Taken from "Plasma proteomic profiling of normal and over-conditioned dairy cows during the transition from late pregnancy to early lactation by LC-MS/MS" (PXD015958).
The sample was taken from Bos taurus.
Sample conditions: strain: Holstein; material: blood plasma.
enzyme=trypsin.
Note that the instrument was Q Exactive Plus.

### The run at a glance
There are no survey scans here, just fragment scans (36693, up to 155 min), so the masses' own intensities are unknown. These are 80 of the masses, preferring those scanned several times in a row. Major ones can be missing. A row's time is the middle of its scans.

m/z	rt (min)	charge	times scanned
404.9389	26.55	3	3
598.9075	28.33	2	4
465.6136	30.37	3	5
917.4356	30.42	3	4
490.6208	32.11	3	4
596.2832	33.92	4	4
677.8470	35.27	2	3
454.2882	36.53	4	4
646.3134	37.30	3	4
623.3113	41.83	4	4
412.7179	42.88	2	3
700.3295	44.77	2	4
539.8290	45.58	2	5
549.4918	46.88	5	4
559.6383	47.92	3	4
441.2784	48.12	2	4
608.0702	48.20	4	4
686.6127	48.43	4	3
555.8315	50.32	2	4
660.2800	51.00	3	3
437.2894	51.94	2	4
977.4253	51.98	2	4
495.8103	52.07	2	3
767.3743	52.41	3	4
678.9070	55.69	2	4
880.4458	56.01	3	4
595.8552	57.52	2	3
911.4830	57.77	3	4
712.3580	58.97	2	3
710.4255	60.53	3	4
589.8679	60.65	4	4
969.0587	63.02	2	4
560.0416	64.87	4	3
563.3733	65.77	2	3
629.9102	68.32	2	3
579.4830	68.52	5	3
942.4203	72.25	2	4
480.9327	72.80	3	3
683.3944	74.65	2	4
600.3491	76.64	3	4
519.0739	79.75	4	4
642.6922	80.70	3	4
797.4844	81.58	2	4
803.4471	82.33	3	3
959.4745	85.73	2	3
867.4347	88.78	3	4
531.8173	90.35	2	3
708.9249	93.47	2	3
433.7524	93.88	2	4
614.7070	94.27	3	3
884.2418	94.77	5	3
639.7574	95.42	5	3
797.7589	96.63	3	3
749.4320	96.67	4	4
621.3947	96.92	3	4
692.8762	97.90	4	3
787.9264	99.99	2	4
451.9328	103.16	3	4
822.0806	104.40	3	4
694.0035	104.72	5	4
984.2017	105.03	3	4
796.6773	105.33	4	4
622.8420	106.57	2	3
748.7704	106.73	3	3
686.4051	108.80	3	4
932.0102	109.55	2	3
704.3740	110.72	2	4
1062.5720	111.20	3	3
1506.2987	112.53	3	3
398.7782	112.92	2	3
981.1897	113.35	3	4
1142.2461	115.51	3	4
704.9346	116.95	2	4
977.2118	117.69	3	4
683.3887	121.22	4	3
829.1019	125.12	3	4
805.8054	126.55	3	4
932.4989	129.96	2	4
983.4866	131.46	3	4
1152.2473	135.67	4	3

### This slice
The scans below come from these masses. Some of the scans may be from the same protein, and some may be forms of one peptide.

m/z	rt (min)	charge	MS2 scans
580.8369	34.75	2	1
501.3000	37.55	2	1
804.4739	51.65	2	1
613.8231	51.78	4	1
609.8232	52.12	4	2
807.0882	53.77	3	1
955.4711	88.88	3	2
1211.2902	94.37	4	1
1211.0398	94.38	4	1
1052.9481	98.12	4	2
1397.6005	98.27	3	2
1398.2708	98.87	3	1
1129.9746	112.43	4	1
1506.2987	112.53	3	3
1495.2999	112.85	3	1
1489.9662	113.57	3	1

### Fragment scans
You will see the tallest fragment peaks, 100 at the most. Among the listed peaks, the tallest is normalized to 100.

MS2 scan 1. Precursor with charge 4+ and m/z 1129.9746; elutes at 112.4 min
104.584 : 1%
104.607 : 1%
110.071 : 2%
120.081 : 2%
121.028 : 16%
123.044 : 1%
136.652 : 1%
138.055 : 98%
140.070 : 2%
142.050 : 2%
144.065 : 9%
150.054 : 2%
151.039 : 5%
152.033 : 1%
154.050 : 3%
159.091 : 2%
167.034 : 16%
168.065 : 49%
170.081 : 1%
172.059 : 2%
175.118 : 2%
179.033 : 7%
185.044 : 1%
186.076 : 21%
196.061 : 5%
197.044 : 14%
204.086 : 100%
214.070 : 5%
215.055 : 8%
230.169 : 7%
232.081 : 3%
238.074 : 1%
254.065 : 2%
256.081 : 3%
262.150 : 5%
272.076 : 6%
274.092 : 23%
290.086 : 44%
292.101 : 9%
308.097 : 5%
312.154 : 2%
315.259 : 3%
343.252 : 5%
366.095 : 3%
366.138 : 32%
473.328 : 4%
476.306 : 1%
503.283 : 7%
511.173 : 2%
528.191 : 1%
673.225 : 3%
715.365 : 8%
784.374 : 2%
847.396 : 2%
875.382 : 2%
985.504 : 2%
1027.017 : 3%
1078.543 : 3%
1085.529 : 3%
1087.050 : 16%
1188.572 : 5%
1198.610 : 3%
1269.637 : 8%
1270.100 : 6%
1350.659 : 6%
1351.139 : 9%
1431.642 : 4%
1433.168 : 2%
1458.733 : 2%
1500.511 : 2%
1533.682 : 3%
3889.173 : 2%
Best candidate: (+229.16)-LC(+57.02)PDC(+57.02)PLLAPLN(+2544.87)DSR as its M+2 isotope, 90%
Source protein: Alpha-2-HS-glycoprotein (AHSG, P12763)
Fragment matches:
175.118 → y1+
262.150 → y2+
343.252 → b1+
503.283 → b2+
715.365 → b4+
875.382 → b5+
1085.529 → b7+
1198.610 → b8+
1269.637 → b9+
315.259 → a1+
847.396 → a5+
138.055 → oxonium HexNAc fragment
144.065 → oxonium HexNAc fragment
168.065 → oxonium HexNAc-2H2O
186.076 → oxonium HexNAc-H2O
204.086 → oxonium HexNAc
274.092 → oxonium NeuAc-H2O
290.086 → oxonium NeuGc-H2O
292.101 → oxonium NeuAc
308.097 → oxonium NeuGc
366.138 → oxonium HexHexNAc
528.191 → oxonium Hex2HexNAc
985.504 → Y0++
1087.050 → Y1++
1188.572 → Y2++
1431.642 → Y5++
230.169 → intact tag

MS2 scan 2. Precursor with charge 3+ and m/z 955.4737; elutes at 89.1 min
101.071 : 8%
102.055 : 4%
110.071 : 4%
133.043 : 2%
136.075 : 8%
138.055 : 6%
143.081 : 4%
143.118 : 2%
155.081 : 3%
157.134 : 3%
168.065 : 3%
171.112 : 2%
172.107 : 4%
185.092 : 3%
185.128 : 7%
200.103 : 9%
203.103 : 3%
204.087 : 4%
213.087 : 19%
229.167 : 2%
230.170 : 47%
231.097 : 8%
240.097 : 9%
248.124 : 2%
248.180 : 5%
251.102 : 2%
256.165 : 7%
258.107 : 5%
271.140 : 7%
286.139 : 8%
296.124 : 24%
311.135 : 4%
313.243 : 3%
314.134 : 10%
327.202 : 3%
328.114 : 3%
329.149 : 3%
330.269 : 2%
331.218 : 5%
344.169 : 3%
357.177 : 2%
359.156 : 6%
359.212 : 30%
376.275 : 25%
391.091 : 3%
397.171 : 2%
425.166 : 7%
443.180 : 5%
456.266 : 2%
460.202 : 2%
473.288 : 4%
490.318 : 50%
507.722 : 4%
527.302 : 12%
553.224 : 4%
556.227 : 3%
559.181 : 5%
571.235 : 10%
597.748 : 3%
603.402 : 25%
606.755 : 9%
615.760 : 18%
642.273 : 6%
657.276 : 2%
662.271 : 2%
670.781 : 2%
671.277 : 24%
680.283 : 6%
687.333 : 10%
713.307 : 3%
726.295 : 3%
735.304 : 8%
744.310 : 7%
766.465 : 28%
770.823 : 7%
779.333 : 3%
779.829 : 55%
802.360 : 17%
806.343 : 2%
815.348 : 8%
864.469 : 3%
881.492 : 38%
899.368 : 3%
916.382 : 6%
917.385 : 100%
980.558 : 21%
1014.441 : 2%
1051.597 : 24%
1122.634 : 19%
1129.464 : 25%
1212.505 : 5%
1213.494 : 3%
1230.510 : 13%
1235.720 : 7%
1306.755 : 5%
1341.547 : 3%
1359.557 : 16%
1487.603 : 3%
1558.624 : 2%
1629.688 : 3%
Best candidate: (+229.16)-EPAC(+57.02)DDPDTEQAALAAVDYINK(+229.16), 99%
Source protein: Alpha-2-HS-glycoprotein (AHSG, P12763)
Fragment matches:
376.275 → y1+
490.318 → y2+
603.402 → y3+
766.465 → y4+
881.492 → y5+
980.558 → y6+
1051.597 → y7+
1122.634 → y8+
1235.720 → y9+
1306.755 → y10+
359.212 → b1+
456.266 → b2+
527.302 → b3+
687.333 → b4+
802.360 → b5+
917.385 → b6+
1014.441 → b7+
1129.464 → b8+
1230.510 → b9+
1359.557 → b10+
1487.603 → b11+
1629.688 → b13+
473.288 → y2-NH3+
864.469 → y5-NH3+
899.368 → b6-H2O+
1212.505 → b9-H2O+
1341.547 → b10-H2O+
331.218 → a1+
143.081 → int AA
143.118 → int AV-CO
157.134 → int AL-CO
171.112 → int AV
172.107 → int QA-CO
185.092 → int DP-CO
185.128 → int AL
200.103 → int QA
203.103 → int TE-CO
213.087 → int DP
231.097 → int TE
240.097 → int EQ-H2O
256.165 → int AAL
258.107 → int EQ
271.140 → int QAA
286.139 → int AVD
296.124 → int PDT-H2O
314.134 → int PDT
327.202 → int AALA
328.114 → int DDP
357.177 → int AAVD
359.156 → int TEQ
391.091 → int C(+57.02)DD
443.180 → int PDTE
559.181 → int PAC(+57.02)DD
571.235 → int PDTEQ
642.273 → int PDTEQA
101.071 → immonium Q
102.055 → immonium E
133.043 → immonium C(cam)
136.075 → immonium Y
230.170 → intact tag

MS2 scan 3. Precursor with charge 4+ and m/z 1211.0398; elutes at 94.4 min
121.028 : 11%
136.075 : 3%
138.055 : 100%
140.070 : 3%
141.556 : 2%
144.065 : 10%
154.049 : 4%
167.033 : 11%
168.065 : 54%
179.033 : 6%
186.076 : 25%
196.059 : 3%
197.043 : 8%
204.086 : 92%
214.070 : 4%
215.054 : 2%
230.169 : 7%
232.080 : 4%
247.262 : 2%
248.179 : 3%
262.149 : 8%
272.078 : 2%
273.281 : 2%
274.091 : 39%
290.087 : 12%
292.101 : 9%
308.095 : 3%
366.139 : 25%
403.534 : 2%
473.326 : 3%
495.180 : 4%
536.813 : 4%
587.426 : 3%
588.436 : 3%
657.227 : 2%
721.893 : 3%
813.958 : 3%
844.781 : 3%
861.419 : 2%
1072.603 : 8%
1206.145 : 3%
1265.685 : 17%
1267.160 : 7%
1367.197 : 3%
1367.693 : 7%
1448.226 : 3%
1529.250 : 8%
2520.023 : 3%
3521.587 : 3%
Best candidate: (+229.16)-K(+229.16)LC(+57.02)PDC(+57.02)PLLAPLN(+2511.86)DSR as its M+2 isotope, 90%
Source protein: Alpha-2-HS-glycoprotein (AHSG, P12763)
Fragment matches:
262.149 → y2+
587.426 → b1+
536.813 → b5++
721.893 → b8++
813.958 → b10++
138.055 → oxonium HexNAc fragment
144.065 → oxonium HexNAc fragment
168.065 → oxonium HexNAc-2H2O
186.076 → oxonium HexNAc-H2O
204.086 → oxonium HexNAc
274.091 → oxonium NeuAc-H2O
290.087 → oxonium NeuGc-H2O
292.101 → oxonium NeuAc
308.095 → oxonium NeuGc
366.139 → oxonium HexHexNAc
657.227 → oxonium HexHexNAcNeuAc
1367.197 → Y2++
1448.226 → Y3++
1529.250 → Y4++
230.169 → intact tag
1367.693 → Y2++ isotope

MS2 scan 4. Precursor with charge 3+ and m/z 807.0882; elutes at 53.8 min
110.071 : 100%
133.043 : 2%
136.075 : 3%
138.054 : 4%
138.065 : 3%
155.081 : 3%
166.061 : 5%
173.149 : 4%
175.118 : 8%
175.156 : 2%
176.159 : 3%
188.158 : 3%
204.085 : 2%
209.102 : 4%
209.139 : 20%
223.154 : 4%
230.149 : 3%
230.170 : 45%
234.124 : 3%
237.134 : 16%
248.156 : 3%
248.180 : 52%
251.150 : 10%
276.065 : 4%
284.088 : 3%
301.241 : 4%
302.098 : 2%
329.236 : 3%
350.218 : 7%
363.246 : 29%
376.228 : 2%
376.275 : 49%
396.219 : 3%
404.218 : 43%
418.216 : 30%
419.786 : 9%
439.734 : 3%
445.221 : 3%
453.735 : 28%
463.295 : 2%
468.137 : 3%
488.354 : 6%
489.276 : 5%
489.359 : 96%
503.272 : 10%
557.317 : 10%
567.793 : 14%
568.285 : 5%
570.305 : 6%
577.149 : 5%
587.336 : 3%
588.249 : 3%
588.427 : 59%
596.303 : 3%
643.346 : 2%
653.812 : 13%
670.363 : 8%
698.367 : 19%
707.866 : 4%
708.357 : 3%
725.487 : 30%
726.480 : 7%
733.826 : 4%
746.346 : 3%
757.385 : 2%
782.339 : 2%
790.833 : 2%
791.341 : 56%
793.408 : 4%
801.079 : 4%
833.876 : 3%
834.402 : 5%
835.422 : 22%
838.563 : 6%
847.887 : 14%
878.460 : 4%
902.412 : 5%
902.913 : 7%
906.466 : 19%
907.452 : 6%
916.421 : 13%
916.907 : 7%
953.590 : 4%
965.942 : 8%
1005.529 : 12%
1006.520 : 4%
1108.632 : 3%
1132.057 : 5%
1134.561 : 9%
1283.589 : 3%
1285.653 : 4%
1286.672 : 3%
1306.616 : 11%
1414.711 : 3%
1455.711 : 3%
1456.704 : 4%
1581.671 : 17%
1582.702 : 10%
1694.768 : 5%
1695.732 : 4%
Best candidate: (+229.16)-QQTQ(-17.03)HAVEGDC(+57.02)DIHVLK(+229.16), 50%; (+229.16)-Q(-17.03)QTQHAVEGDC(+57.02)DIHVLK(+229.16), 15%; (+229.16)-QQ(-17.03)TQHAVEGDC(+57.02)DIHVLK(+229.16), 15%; something unlisted, 20%
The doubt is over which residue is modified.
Source protein: Alpha-2-HS-glycoprotein (AHSG, P12763), if the peptide is right
Fragment matches (top candidate):
376.275 → y1+
489.359 → y2+
588.427 → y3+
725.487 → y4+
363.246 → y4++
838.563 → y5+
419.786 → y5++
953.590 → y6+
557.317 → y7++
1285.653 → y9+
643.346 → y9++
1414.711 → y10+
707.866 → y10++
757.385 → y11++
587.336 → b3+
698.367 → b4+
835.422 → b5+
418.216 → b5++
906.466 → b6+
453.735 → b6++
1005.529 → b7+
503.272 → b7++
1134.561 → b8+
567.793 → b8++
596.303 → b9++
1306.616 → b10+
653.812 → b10++
733.826 → b11++
1581.671 → b12+
791.341 → b12++
1694.768 → b13+
847.887 → b13++
916.421 → b14++
965.942 → b15++
570.305 → b3-NH3+
445.221 → b6-NH3++
782.339 → b12-H2O++
801.079 → parent-H2O+++
209.102 → int HA
209.139 → int HV-CO
223.154 → int IH-CO
237.134 → int HV
251.150 → int IH
276.065 → int DC(+57.02)
284.088 → int EGD-H2O
302.098 → int EGD
350.218 → int IHV
110.071 → immonium H
133.043 → immonium C(cam)
230.170 → intact tag

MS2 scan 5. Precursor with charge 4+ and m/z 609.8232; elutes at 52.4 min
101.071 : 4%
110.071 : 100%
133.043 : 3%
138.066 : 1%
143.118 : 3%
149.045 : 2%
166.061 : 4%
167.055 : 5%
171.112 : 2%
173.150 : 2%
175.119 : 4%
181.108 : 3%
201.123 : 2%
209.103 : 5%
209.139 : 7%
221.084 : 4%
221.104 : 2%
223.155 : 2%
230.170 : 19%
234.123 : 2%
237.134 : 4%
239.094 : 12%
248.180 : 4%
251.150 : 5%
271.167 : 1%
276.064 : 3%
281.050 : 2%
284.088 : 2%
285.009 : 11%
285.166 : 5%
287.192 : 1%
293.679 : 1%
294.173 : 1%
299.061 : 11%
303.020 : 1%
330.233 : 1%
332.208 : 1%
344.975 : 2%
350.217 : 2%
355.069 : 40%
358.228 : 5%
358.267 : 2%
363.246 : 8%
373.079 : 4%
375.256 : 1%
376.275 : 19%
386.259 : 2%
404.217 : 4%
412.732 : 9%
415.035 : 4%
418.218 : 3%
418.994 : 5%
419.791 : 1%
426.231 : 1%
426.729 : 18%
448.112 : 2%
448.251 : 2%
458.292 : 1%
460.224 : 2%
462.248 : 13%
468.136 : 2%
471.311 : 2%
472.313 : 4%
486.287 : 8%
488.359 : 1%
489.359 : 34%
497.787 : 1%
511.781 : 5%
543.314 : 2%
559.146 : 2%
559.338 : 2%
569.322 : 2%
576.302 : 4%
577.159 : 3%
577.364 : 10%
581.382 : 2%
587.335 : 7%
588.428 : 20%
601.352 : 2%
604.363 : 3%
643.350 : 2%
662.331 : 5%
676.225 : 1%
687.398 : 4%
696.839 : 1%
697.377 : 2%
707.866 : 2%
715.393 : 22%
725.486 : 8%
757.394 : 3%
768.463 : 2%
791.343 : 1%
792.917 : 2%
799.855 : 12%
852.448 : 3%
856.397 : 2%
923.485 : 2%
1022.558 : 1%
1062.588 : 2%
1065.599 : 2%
Best candidate: (+229.16)-QQTQHAVEGDC(+57.02)DIHVLK(+229.16), 99%
Source protein: Alpha-2-HS-glycoprotein (AHSG, P12763)
Fragment matches:
376.275 → y1+
489.359 → y2+
588.428 → y3+
725.486 → y4+
363.246 → y4++
419.791 → y5++
707.866 → y10++
757.394 → y11++
792.917 → y12++
358.228 → b1+
486.287 → b2+
587.335 → b3+
715.393 → b4+
852.448 → b5+
426.729 → b5++
923.485 → b6+
462.248 → b6++
1022.558 → b7+
511.781 → b7++
576.302 → b8++
662.331 → b10++
799.855 → b12++
856.397 → b13++
358.267 → y1-H2O+
569.322 → b3-H2O+
697.377 → b4-H2O+
418.218 → b5-NH3++
791.343 → b12-NH3++
330.233 → a1+
458.292 → a2+
559.338 → a3+
687.398 → a4+
143.118 → int AV-CO
171.112 → int AV
181.108 → int HA-CO
209.103 → int HA
209.139 → int HV-CO
223.155 → int IH-CO
237.134 → int HV
251.150 → int IH
276.064 → int DC(+57.02)
350.217 → int IHV
448.112 → int GDC(+57.02)D
101.071 → immonium Q
110.071 → immonium H
133.043 → immonium C(cam)
230.170 → intact tag

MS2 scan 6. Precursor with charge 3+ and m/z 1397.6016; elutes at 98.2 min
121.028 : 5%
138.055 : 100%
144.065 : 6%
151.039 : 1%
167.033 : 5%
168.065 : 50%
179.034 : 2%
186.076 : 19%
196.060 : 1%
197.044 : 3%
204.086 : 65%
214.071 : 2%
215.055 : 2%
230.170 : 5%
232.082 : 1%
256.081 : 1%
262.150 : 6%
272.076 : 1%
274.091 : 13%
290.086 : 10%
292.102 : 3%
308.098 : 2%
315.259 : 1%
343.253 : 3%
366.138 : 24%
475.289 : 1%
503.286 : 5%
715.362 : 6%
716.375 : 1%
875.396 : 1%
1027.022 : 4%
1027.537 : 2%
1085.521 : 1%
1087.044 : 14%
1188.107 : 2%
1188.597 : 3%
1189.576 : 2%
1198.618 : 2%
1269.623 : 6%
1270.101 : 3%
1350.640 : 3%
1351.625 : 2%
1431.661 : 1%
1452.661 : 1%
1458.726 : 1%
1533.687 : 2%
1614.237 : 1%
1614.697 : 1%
Best candidate: (+229.16)-LC(+57.02)PDC(+57.02)PLLAPLN(+2220.77)DSR, 90%
Source protein: Alpha-2-HS-glycoprotein (AHSG, P12763)
Fragment matches:
262.150 → y2+
343.253 → b1+
503.286 → b2+
715.362 → b4+
875.396 → b5+
1085.521 → b7+
1198.618 → b8+
315.259 → a1+
475.289 → a2+
138.055 → oxonium HexNAc fragment
144.065 → oxonium HexNAc fragment
168.065 → oxonium HexNAc-2H2O
186.076 → oxonium HexNAc-H2O
204.086 → oxonium HexNAc
274.091 → oxonium NeuAc-H2O
290.086 → oxonium NeuGc-H2O
292.102 → oxonium NeuAc
308.098 → oxonium NeuGc
366.138 → oxonium HexHexNAc
1087.044 → Y1++
1188.597 → Y2++
1269.623 → Y3++
1350.640 → Y4++
1431.661 → Y5++
230.170 → intact tag

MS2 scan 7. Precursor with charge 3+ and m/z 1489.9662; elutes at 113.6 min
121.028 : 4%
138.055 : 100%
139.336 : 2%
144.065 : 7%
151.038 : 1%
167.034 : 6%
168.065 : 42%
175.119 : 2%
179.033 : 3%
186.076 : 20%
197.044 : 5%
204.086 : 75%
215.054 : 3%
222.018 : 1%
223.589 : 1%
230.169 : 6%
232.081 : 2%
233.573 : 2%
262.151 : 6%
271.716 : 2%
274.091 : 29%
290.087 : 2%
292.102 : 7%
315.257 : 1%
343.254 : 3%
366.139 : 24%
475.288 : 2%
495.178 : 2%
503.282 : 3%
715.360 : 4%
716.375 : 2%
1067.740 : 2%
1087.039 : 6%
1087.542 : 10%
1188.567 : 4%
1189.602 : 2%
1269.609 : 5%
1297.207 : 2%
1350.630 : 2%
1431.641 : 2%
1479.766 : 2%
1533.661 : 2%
Best candidate: (+229.16)-LC(+57.02)PDC(+57.02)PLLAPLN(+2495.87)DSR as its M+2 isotope, 90%
Source protein: Alpha-2-HS-glycoprotein (AHSG, P12763)
Fragment matches:
175.119 → y1+
262.151 → y2+
343.254 → b1+
503.282 → b2+
715.360 → b4+
1479.766 → b11+
315.257 → a1+
475.288 → a2+
138.055 → oxonium HexNAc fragment
144.065 → oxonium HexNAc fragment
168.065 → oxonium HexNAc-2H2O
186.076 → oxonium HexNAc-H2O
204.086 → oxonium HexNAc
274.091 → oxonium NeuAc-H2O
292.102 → oxonium NeuAc
366.139 → oxonium HexHexNAc
1087.039 → Y1++
1188.567 → Y2++
1269.609 → Y3++
1350.630 → Y4++
1431.641 → Y5++
230.169 → intact tag
1087.542 → Y1++ isotope

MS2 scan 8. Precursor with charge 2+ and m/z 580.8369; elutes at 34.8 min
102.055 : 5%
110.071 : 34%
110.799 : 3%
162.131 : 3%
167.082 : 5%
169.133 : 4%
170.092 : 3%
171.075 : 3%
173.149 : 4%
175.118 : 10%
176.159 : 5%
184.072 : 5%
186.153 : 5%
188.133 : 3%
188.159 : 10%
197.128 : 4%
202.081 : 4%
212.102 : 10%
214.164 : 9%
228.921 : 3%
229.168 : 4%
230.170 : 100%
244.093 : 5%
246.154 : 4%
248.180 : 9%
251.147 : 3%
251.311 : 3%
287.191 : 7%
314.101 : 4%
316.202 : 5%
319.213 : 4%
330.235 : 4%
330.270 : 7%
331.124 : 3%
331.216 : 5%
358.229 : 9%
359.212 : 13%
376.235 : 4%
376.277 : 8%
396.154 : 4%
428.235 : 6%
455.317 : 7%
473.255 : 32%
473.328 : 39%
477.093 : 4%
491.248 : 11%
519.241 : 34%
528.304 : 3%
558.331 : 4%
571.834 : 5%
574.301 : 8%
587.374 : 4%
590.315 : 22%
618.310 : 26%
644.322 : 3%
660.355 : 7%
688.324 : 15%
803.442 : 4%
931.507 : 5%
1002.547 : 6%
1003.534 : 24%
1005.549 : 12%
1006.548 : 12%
Best candidate: (+229.16)-GADTNPK(+229.16), 80%; something unlisted, 20%
Source protein: Monocyte differentiation antigen CD14 (CD14, Q95122), if the peptide is right
Fragment matches:
376.277 → y1+
473.328 → y2+
587.374 → y3+
803.442 → y5+
287.191 → b1+
358.229 → b2+
473.255 → b3+
574.301 → b4+
455.317 → y2-H2O+
330.235 → a2+
571.834 → parent-H2O++
230.170 → intact tag

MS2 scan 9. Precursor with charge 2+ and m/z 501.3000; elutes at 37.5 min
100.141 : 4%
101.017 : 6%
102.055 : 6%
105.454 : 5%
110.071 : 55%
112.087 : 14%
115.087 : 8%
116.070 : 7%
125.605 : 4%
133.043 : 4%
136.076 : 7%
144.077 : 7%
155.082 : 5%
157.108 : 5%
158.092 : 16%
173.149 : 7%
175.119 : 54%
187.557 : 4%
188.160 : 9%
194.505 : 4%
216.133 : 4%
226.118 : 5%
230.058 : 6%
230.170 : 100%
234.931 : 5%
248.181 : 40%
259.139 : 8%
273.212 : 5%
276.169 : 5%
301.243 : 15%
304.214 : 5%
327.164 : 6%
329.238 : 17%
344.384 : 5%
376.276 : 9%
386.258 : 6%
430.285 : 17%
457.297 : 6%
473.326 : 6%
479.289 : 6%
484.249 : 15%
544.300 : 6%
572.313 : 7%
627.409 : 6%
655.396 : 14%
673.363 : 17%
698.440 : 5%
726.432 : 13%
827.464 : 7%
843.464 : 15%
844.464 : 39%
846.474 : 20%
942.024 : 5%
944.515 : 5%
Best candidate: (+229.16)-VTAPGATR, 98%
Source protein: Monocyte differentiation antigen CD14 (CD14, Q95122)
Fragment matches:
175.119 → y1+
276.169 → y2+
572.313 → y6+
673.363 → y7+
329.238 → b1+
430.285 → b2+
655.396 → b5+
726.432 → b6+
157.108 → y1-H2O+
158.092 → y1-NH3+
259.139 → y2-NH3+
484.249 → y5-NH3+
301.243 → a1+
473.326 → a3+
698.440 → a6+
226.118 → int APG
327.164 → int TAPG
112.087 → immonium R-NH3
230.170 → intact tag

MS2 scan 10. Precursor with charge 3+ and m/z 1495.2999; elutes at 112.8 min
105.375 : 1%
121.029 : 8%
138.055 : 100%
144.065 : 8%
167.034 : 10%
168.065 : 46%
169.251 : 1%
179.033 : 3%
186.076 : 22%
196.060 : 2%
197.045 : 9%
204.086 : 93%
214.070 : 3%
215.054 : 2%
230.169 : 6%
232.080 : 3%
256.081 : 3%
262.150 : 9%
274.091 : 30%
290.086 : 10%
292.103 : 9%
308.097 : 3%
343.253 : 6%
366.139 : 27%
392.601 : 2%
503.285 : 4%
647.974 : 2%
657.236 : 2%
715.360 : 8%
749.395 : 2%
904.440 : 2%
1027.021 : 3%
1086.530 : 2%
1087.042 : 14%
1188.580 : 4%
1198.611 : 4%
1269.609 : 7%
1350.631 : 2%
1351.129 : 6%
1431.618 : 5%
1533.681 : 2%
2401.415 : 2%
Best candidate: (+229.16)-LC(+57.02)PDC(+57.02)PLLAPLN(+2511.86)DSR as its M+2 isotope, 90%
Source protein: Alpha-2-HS-glycoprotein (AHSG, P12763)
Fragment matches:
262.150 → y2+
343.253 → b1+
503.285 → b2+
715.360 → b4+
1198.611 → b8+
138.055 → oxonium HexNAc fragment
144.065 → oxonium HexNAc fragment
168.065 → oxonium HexNAc-2H2O
186.076 → oxonium HexNAc-H2O
204.086 → oxonium HexNAc
274.091 → oxonium NeuAc-H2O
290.086 → oxonium NeuGc-H2O
292.103 → oxonium NeuAc
308.097 → oxonium NeuGc
366.139 → oxonium HexHexNAc
657.236 → oxonium HexHexNAcNeuAc
1087.042 → Y1++
1188.580 → Y2++
1269.609 → Y3++
1350.631 → Y4++
230.169 → intact tag
1351.129 → Y4++ isotope

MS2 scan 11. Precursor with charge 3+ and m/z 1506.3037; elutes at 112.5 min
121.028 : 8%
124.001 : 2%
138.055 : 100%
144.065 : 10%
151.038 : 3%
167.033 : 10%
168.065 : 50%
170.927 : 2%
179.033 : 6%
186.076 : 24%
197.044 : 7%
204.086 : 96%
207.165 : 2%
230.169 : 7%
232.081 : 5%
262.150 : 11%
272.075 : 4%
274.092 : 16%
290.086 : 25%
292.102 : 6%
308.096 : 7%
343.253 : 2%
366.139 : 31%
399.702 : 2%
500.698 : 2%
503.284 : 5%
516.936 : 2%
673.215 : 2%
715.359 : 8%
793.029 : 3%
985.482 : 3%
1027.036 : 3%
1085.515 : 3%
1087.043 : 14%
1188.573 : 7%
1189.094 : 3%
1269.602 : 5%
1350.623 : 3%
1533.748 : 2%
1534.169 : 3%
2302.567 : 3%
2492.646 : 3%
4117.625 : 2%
Best candidate: (+229.16)-LC(+57.02)PDC(+57.02)PLLAPLN(+2544.87)DSR as its M+2 isotope, 90%
Source protein: Alpha-2-HS-glycoprotein (AHSG, P12763)
Fragment matches:
262.150 → y2+
343.253 → b1+
503.284 → b2+
715.359 → b4+
138.055 → oxonium HexNAc fragment
144.065 → oxonium HexNAc fragment
168.065 → oxonium HexNAc-2H2O
186.076 → oxonium HexNAc-H2O
204.086 → oxonium HexNAc
274.092 → oxonium NeuAc-H2O
290.086 → oxonium NeuGc-H2O
292.102 → oxonium NeuAc
308.096 → oxonium NeuGc
366.139 → oxonium HexHexNAc
1087.043 → Y1++
1188.573 → Y2++
1269.602 → Y3++
1350.623 → Y4++
230.169 → intact tag

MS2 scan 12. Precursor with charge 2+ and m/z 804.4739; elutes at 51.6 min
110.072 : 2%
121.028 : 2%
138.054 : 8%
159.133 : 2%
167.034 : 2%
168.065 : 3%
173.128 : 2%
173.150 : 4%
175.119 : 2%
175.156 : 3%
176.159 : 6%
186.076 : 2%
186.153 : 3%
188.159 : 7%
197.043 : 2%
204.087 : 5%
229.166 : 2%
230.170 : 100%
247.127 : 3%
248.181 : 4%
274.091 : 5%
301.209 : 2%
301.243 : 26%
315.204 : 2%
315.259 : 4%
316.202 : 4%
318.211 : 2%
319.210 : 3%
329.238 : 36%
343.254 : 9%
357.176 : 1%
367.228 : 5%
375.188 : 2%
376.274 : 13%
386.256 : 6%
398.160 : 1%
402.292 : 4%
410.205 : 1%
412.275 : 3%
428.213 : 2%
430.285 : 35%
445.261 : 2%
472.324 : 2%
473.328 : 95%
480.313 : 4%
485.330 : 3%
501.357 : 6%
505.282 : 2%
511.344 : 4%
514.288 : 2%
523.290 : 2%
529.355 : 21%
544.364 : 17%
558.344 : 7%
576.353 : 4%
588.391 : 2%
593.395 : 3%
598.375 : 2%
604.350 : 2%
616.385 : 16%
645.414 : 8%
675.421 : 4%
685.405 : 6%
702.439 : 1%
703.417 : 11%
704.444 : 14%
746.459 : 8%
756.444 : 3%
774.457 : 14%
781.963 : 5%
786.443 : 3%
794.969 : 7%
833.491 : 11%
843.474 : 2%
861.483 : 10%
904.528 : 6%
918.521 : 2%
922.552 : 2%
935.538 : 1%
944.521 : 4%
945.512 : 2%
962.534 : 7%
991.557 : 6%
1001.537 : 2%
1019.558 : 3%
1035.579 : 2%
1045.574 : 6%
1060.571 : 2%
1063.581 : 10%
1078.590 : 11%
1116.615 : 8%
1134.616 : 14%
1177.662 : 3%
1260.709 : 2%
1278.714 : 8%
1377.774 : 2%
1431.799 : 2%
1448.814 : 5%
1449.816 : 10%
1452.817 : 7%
Best candidate: no peptide assigned

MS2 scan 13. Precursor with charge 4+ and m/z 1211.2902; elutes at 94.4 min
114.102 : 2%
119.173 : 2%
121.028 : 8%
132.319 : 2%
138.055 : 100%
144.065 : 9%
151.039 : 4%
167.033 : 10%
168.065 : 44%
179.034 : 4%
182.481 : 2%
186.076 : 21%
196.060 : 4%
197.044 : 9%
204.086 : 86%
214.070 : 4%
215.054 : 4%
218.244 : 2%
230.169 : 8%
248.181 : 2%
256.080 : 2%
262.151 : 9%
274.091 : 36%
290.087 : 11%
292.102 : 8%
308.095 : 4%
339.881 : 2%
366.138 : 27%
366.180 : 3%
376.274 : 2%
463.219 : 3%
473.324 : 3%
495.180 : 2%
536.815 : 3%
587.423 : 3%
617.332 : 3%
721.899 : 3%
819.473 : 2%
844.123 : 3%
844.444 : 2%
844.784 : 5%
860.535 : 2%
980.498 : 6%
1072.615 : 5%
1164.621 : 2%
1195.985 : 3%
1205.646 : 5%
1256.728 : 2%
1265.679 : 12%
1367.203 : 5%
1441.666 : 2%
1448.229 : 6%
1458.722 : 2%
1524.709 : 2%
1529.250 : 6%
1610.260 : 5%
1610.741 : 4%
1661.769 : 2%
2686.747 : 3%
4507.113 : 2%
Best candidate: (+229.16)-K(+229.16)LC(+57.02)PDC(+57.02)PLLAPLNDSR with an N-glycan of about 2515 Da, composition not settled, 90%
Source protein: Alpha-2-HS-glycoprotein (AHSG, P12763)
Fragment matches:
262.151 → y2+
587.423 → b1+
860.535 → b3+
1072.615 → b5+
536.815 → b5++
721.899 → b8++
1610.741 → y14-NH3+
138.055 → oxonium HexNAc fragment
144.065 → oxonium HexNAc fragment
168.065 → oxonium HexNAc-2H2O
186.076 → oxonium HexNAc-H2O
204.086 → oxonium HexNAc
366.138 → oxonium HexHexNAc
844.123 → Y1+++
1265.679 → Y1++
1367.203 → Y2++
1448.229 → Y3++
1529.250 → Y4++
230.169 → intact tag

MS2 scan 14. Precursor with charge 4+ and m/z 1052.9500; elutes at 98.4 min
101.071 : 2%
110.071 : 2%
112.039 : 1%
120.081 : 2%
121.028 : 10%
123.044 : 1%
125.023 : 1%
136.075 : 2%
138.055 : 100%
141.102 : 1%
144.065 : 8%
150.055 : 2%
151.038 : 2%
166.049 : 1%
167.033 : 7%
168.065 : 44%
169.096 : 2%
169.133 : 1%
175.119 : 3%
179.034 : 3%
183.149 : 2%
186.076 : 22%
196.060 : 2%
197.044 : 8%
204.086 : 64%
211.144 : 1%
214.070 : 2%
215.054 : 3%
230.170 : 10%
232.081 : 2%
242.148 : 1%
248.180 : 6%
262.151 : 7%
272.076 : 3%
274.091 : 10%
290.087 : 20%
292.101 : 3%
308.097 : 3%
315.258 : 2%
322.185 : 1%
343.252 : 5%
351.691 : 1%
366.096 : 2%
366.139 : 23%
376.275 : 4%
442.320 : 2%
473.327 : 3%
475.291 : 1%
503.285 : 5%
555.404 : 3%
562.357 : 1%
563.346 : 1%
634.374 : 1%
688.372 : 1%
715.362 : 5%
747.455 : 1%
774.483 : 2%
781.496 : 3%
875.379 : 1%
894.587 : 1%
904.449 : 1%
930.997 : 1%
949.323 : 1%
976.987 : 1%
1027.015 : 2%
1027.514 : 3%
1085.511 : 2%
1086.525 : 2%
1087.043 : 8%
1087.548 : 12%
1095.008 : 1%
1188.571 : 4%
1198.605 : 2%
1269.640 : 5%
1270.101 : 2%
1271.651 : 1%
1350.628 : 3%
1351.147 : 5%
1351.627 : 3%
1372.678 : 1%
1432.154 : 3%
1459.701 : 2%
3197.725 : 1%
Best candidate: (+229.16)-LC(+57.02)PDC(+57.02)PLLAPLNDSR plus an N-glycan near 2239 Da; its composition is open, 90%
Source protein: Alpha-2-HS-glycoprotein (AHSG, P12763)
Fragment matches:
175.119 → y1+
262.151 → y2+
343.252 → b1+
503.285 → b2+
715.362 → b4+
875.379 → b5+
1085.511 → b7+
1198.605 → b8+
1269.640 → b9+
315.258 → a1+
475.291 → a2+
138.055 → oxonium HexNAc fragment
144.065 → oxonium HexNAc fragment
168.065 → oxonium HexNAc-2H2O
186.076 → oxonium HexNAc-H2O
204.086 → oxonium HexNAc
366.139 → oxonium HexHexNAc
1087.043 → Y1++
1188.571 → Y2++
1350.628 → Y4++
141.102 → int AP-CO
169.096 → int AP
183.149 → int PL-CO
211.144 → int PL
230.170 → intact tag
1087.548 → Y1++ isotope

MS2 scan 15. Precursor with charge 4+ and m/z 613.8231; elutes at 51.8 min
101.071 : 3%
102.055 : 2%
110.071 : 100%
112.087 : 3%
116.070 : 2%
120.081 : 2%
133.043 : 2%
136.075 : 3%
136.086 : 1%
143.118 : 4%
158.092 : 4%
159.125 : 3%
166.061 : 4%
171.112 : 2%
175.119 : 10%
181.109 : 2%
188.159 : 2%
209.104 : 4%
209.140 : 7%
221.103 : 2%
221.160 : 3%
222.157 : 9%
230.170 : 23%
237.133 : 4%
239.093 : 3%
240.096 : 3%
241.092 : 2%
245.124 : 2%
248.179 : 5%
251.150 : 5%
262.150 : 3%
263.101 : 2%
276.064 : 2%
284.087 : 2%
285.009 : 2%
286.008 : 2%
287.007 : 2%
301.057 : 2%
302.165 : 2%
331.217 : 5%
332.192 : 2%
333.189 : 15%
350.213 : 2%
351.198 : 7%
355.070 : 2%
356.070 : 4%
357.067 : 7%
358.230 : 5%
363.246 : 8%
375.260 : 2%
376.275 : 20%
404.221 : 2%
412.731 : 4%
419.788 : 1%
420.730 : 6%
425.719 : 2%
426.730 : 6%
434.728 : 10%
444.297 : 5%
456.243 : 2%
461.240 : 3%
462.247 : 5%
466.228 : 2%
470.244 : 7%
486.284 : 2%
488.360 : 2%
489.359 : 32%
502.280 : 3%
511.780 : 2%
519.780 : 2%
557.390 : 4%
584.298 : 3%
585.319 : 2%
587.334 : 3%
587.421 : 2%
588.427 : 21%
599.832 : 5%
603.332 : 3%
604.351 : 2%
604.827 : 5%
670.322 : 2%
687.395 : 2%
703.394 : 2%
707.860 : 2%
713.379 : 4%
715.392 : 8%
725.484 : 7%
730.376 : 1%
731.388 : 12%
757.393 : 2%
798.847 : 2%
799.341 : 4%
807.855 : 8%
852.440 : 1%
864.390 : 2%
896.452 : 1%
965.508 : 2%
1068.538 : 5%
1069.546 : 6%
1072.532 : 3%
Best candidate: no peptide assigned

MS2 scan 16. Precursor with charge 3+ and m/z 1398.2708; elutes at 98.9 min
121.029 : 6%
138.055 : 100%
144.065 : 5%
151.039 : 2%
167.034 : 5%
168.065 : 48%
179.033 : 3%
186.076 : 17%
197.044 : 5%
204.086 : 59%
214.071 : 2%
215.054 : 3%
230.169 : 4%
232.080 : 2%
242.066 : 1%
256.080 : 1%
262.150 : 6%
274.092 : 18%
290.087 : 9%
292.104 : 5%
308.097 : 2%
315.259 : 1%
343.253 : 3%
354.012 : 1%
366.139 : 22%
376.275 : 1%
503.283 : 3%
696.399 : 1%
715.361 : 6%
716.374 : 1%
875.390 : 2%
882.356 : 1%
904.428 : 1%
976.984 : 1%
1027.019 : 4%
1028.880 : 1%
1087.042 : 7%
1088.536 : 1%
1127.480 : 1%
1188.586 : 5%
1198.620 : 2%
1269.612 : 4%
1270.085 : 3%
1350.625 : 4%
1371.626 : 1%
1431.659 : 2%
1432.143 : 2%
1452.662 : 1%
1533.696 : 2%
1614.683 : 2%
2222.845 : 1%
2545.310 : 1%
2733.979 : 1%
Best candidate: (+229.16)-LC(+57.02)PDC(+57.02)PLLAPLN(+2220.77)DSR as its M+2 isotope, 90%
Source protein: Alpha-2-HS-glycoprotein (AHSG, P12763)
Fragment matches:
262.150 → y2+
343.253 → b1+
503.283 → b2+
715.361 → b4+
875.390 → b5+
1198.620 → b8+
315.259 → a1+
138.055 → oxonium HexNAc fragment
144.065 → oxonium HexNAc fragment
168.065 → oxonium HexNAc-2H2O
186.076 → oxonium HexNAc-H2O
204.086 → oxonium HexNAc
274.092 → oxonium NeuAc-H2O
290.087 → oxonium NeuGc-H2O
292.104 → oxonium NeuAc
308.097 → oxonium NeuGc
366.139 → oxonium HexHexNAc
1087.042 → Y1++
1188.586 → Y2++
1269.612 → Y3++
1350.625 → Y4++
1431.659 → Y5++
230.169 → intact tag

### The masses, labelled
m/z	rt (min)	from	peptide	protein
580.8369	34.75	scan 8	(+229.16)-GADTNPK(+229.16) (uncertain)	CD14, if the peptide is right
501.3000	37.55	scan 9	(+229.16)-VTAPGATR	CD14
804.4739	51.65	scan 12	no label	-
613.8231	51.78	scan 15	no label	-
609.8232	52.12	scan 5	(+229.16)-QQTQHAVEGDC(+57.02)DIHVLK(+229.16)	AHSG
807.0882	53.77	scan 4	(+229.16)-QQTQ(-17.03)HAVEGDC(+57.02)DIHVLK(+229.16) (only a guess)	AHSG, if the peptide is right
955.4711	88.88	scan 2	(+229.16)-EPAC(+57.02)DDPDTEQAALAAVDYINK(+229.16)	AHSG
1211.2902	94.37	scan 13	(+229.16)-K(+229.16)LC(+57.02)PDC(+57.02)PLLAPLNDSR, glycosylated (about 2515 Da of glycan, composition uncertain)	AHSG
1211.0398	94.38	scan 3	(+229.16)-K(+229.16)LC(+57.02)PDC(+57.02)PLLAPLN(+2511.86)DSR as its M+2 isotope	AHSG
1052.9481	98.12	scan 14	(+229.16)-LC(+57.02)PDC(+57.02)PLLAPLNDSR, glycosylated (about 2239 Da of glycan, composition uncertain)	AHSG
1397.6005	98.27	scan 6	(+229.16)-LC(+57.02)PDC(+57.02)PLLAPLN(+2220.77)DSR	AHSG
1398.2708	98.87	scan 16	(+229.16)-LC(+57.02)PDC(+57.02)PLLAPLN(+2220.77)DSR as its M+2 isotope	AHSG
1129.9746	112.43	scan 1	(+229.16)-LC(+57.02)PDC(+57.02)PLLAPLN(+2544.87)DSR as its M+2 isotope	AHSG
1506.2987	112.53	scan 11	(+229.16)-LC(+57.02)PDC(+57.02)PLLAPLN(+2544.87)DSR as its M+2 isotope	AHSG
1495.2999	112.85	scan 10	(+229.16)-LC(+57.02)PDC(+57.02)PLLAPLN(+2511.86)DSR as its M+2 isotope	AHSG
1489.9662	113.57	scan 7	(+229.16)-LC(+57.02)PDC(+57.02)PLLAPLN(+2495.87)DSR as its M+2 isotope	AHSG

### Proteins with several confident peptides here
- Scans 1, 2, 3, 5, 6, 7, 10, 11, 13, 14 and 16: 4 peptides of Alpha-2-HS-glycoprotein (AHSG, P12763). These scans cover residues 29-50, 104-120 and 144-159 of its 359 residues. Scan 4 may belong here too.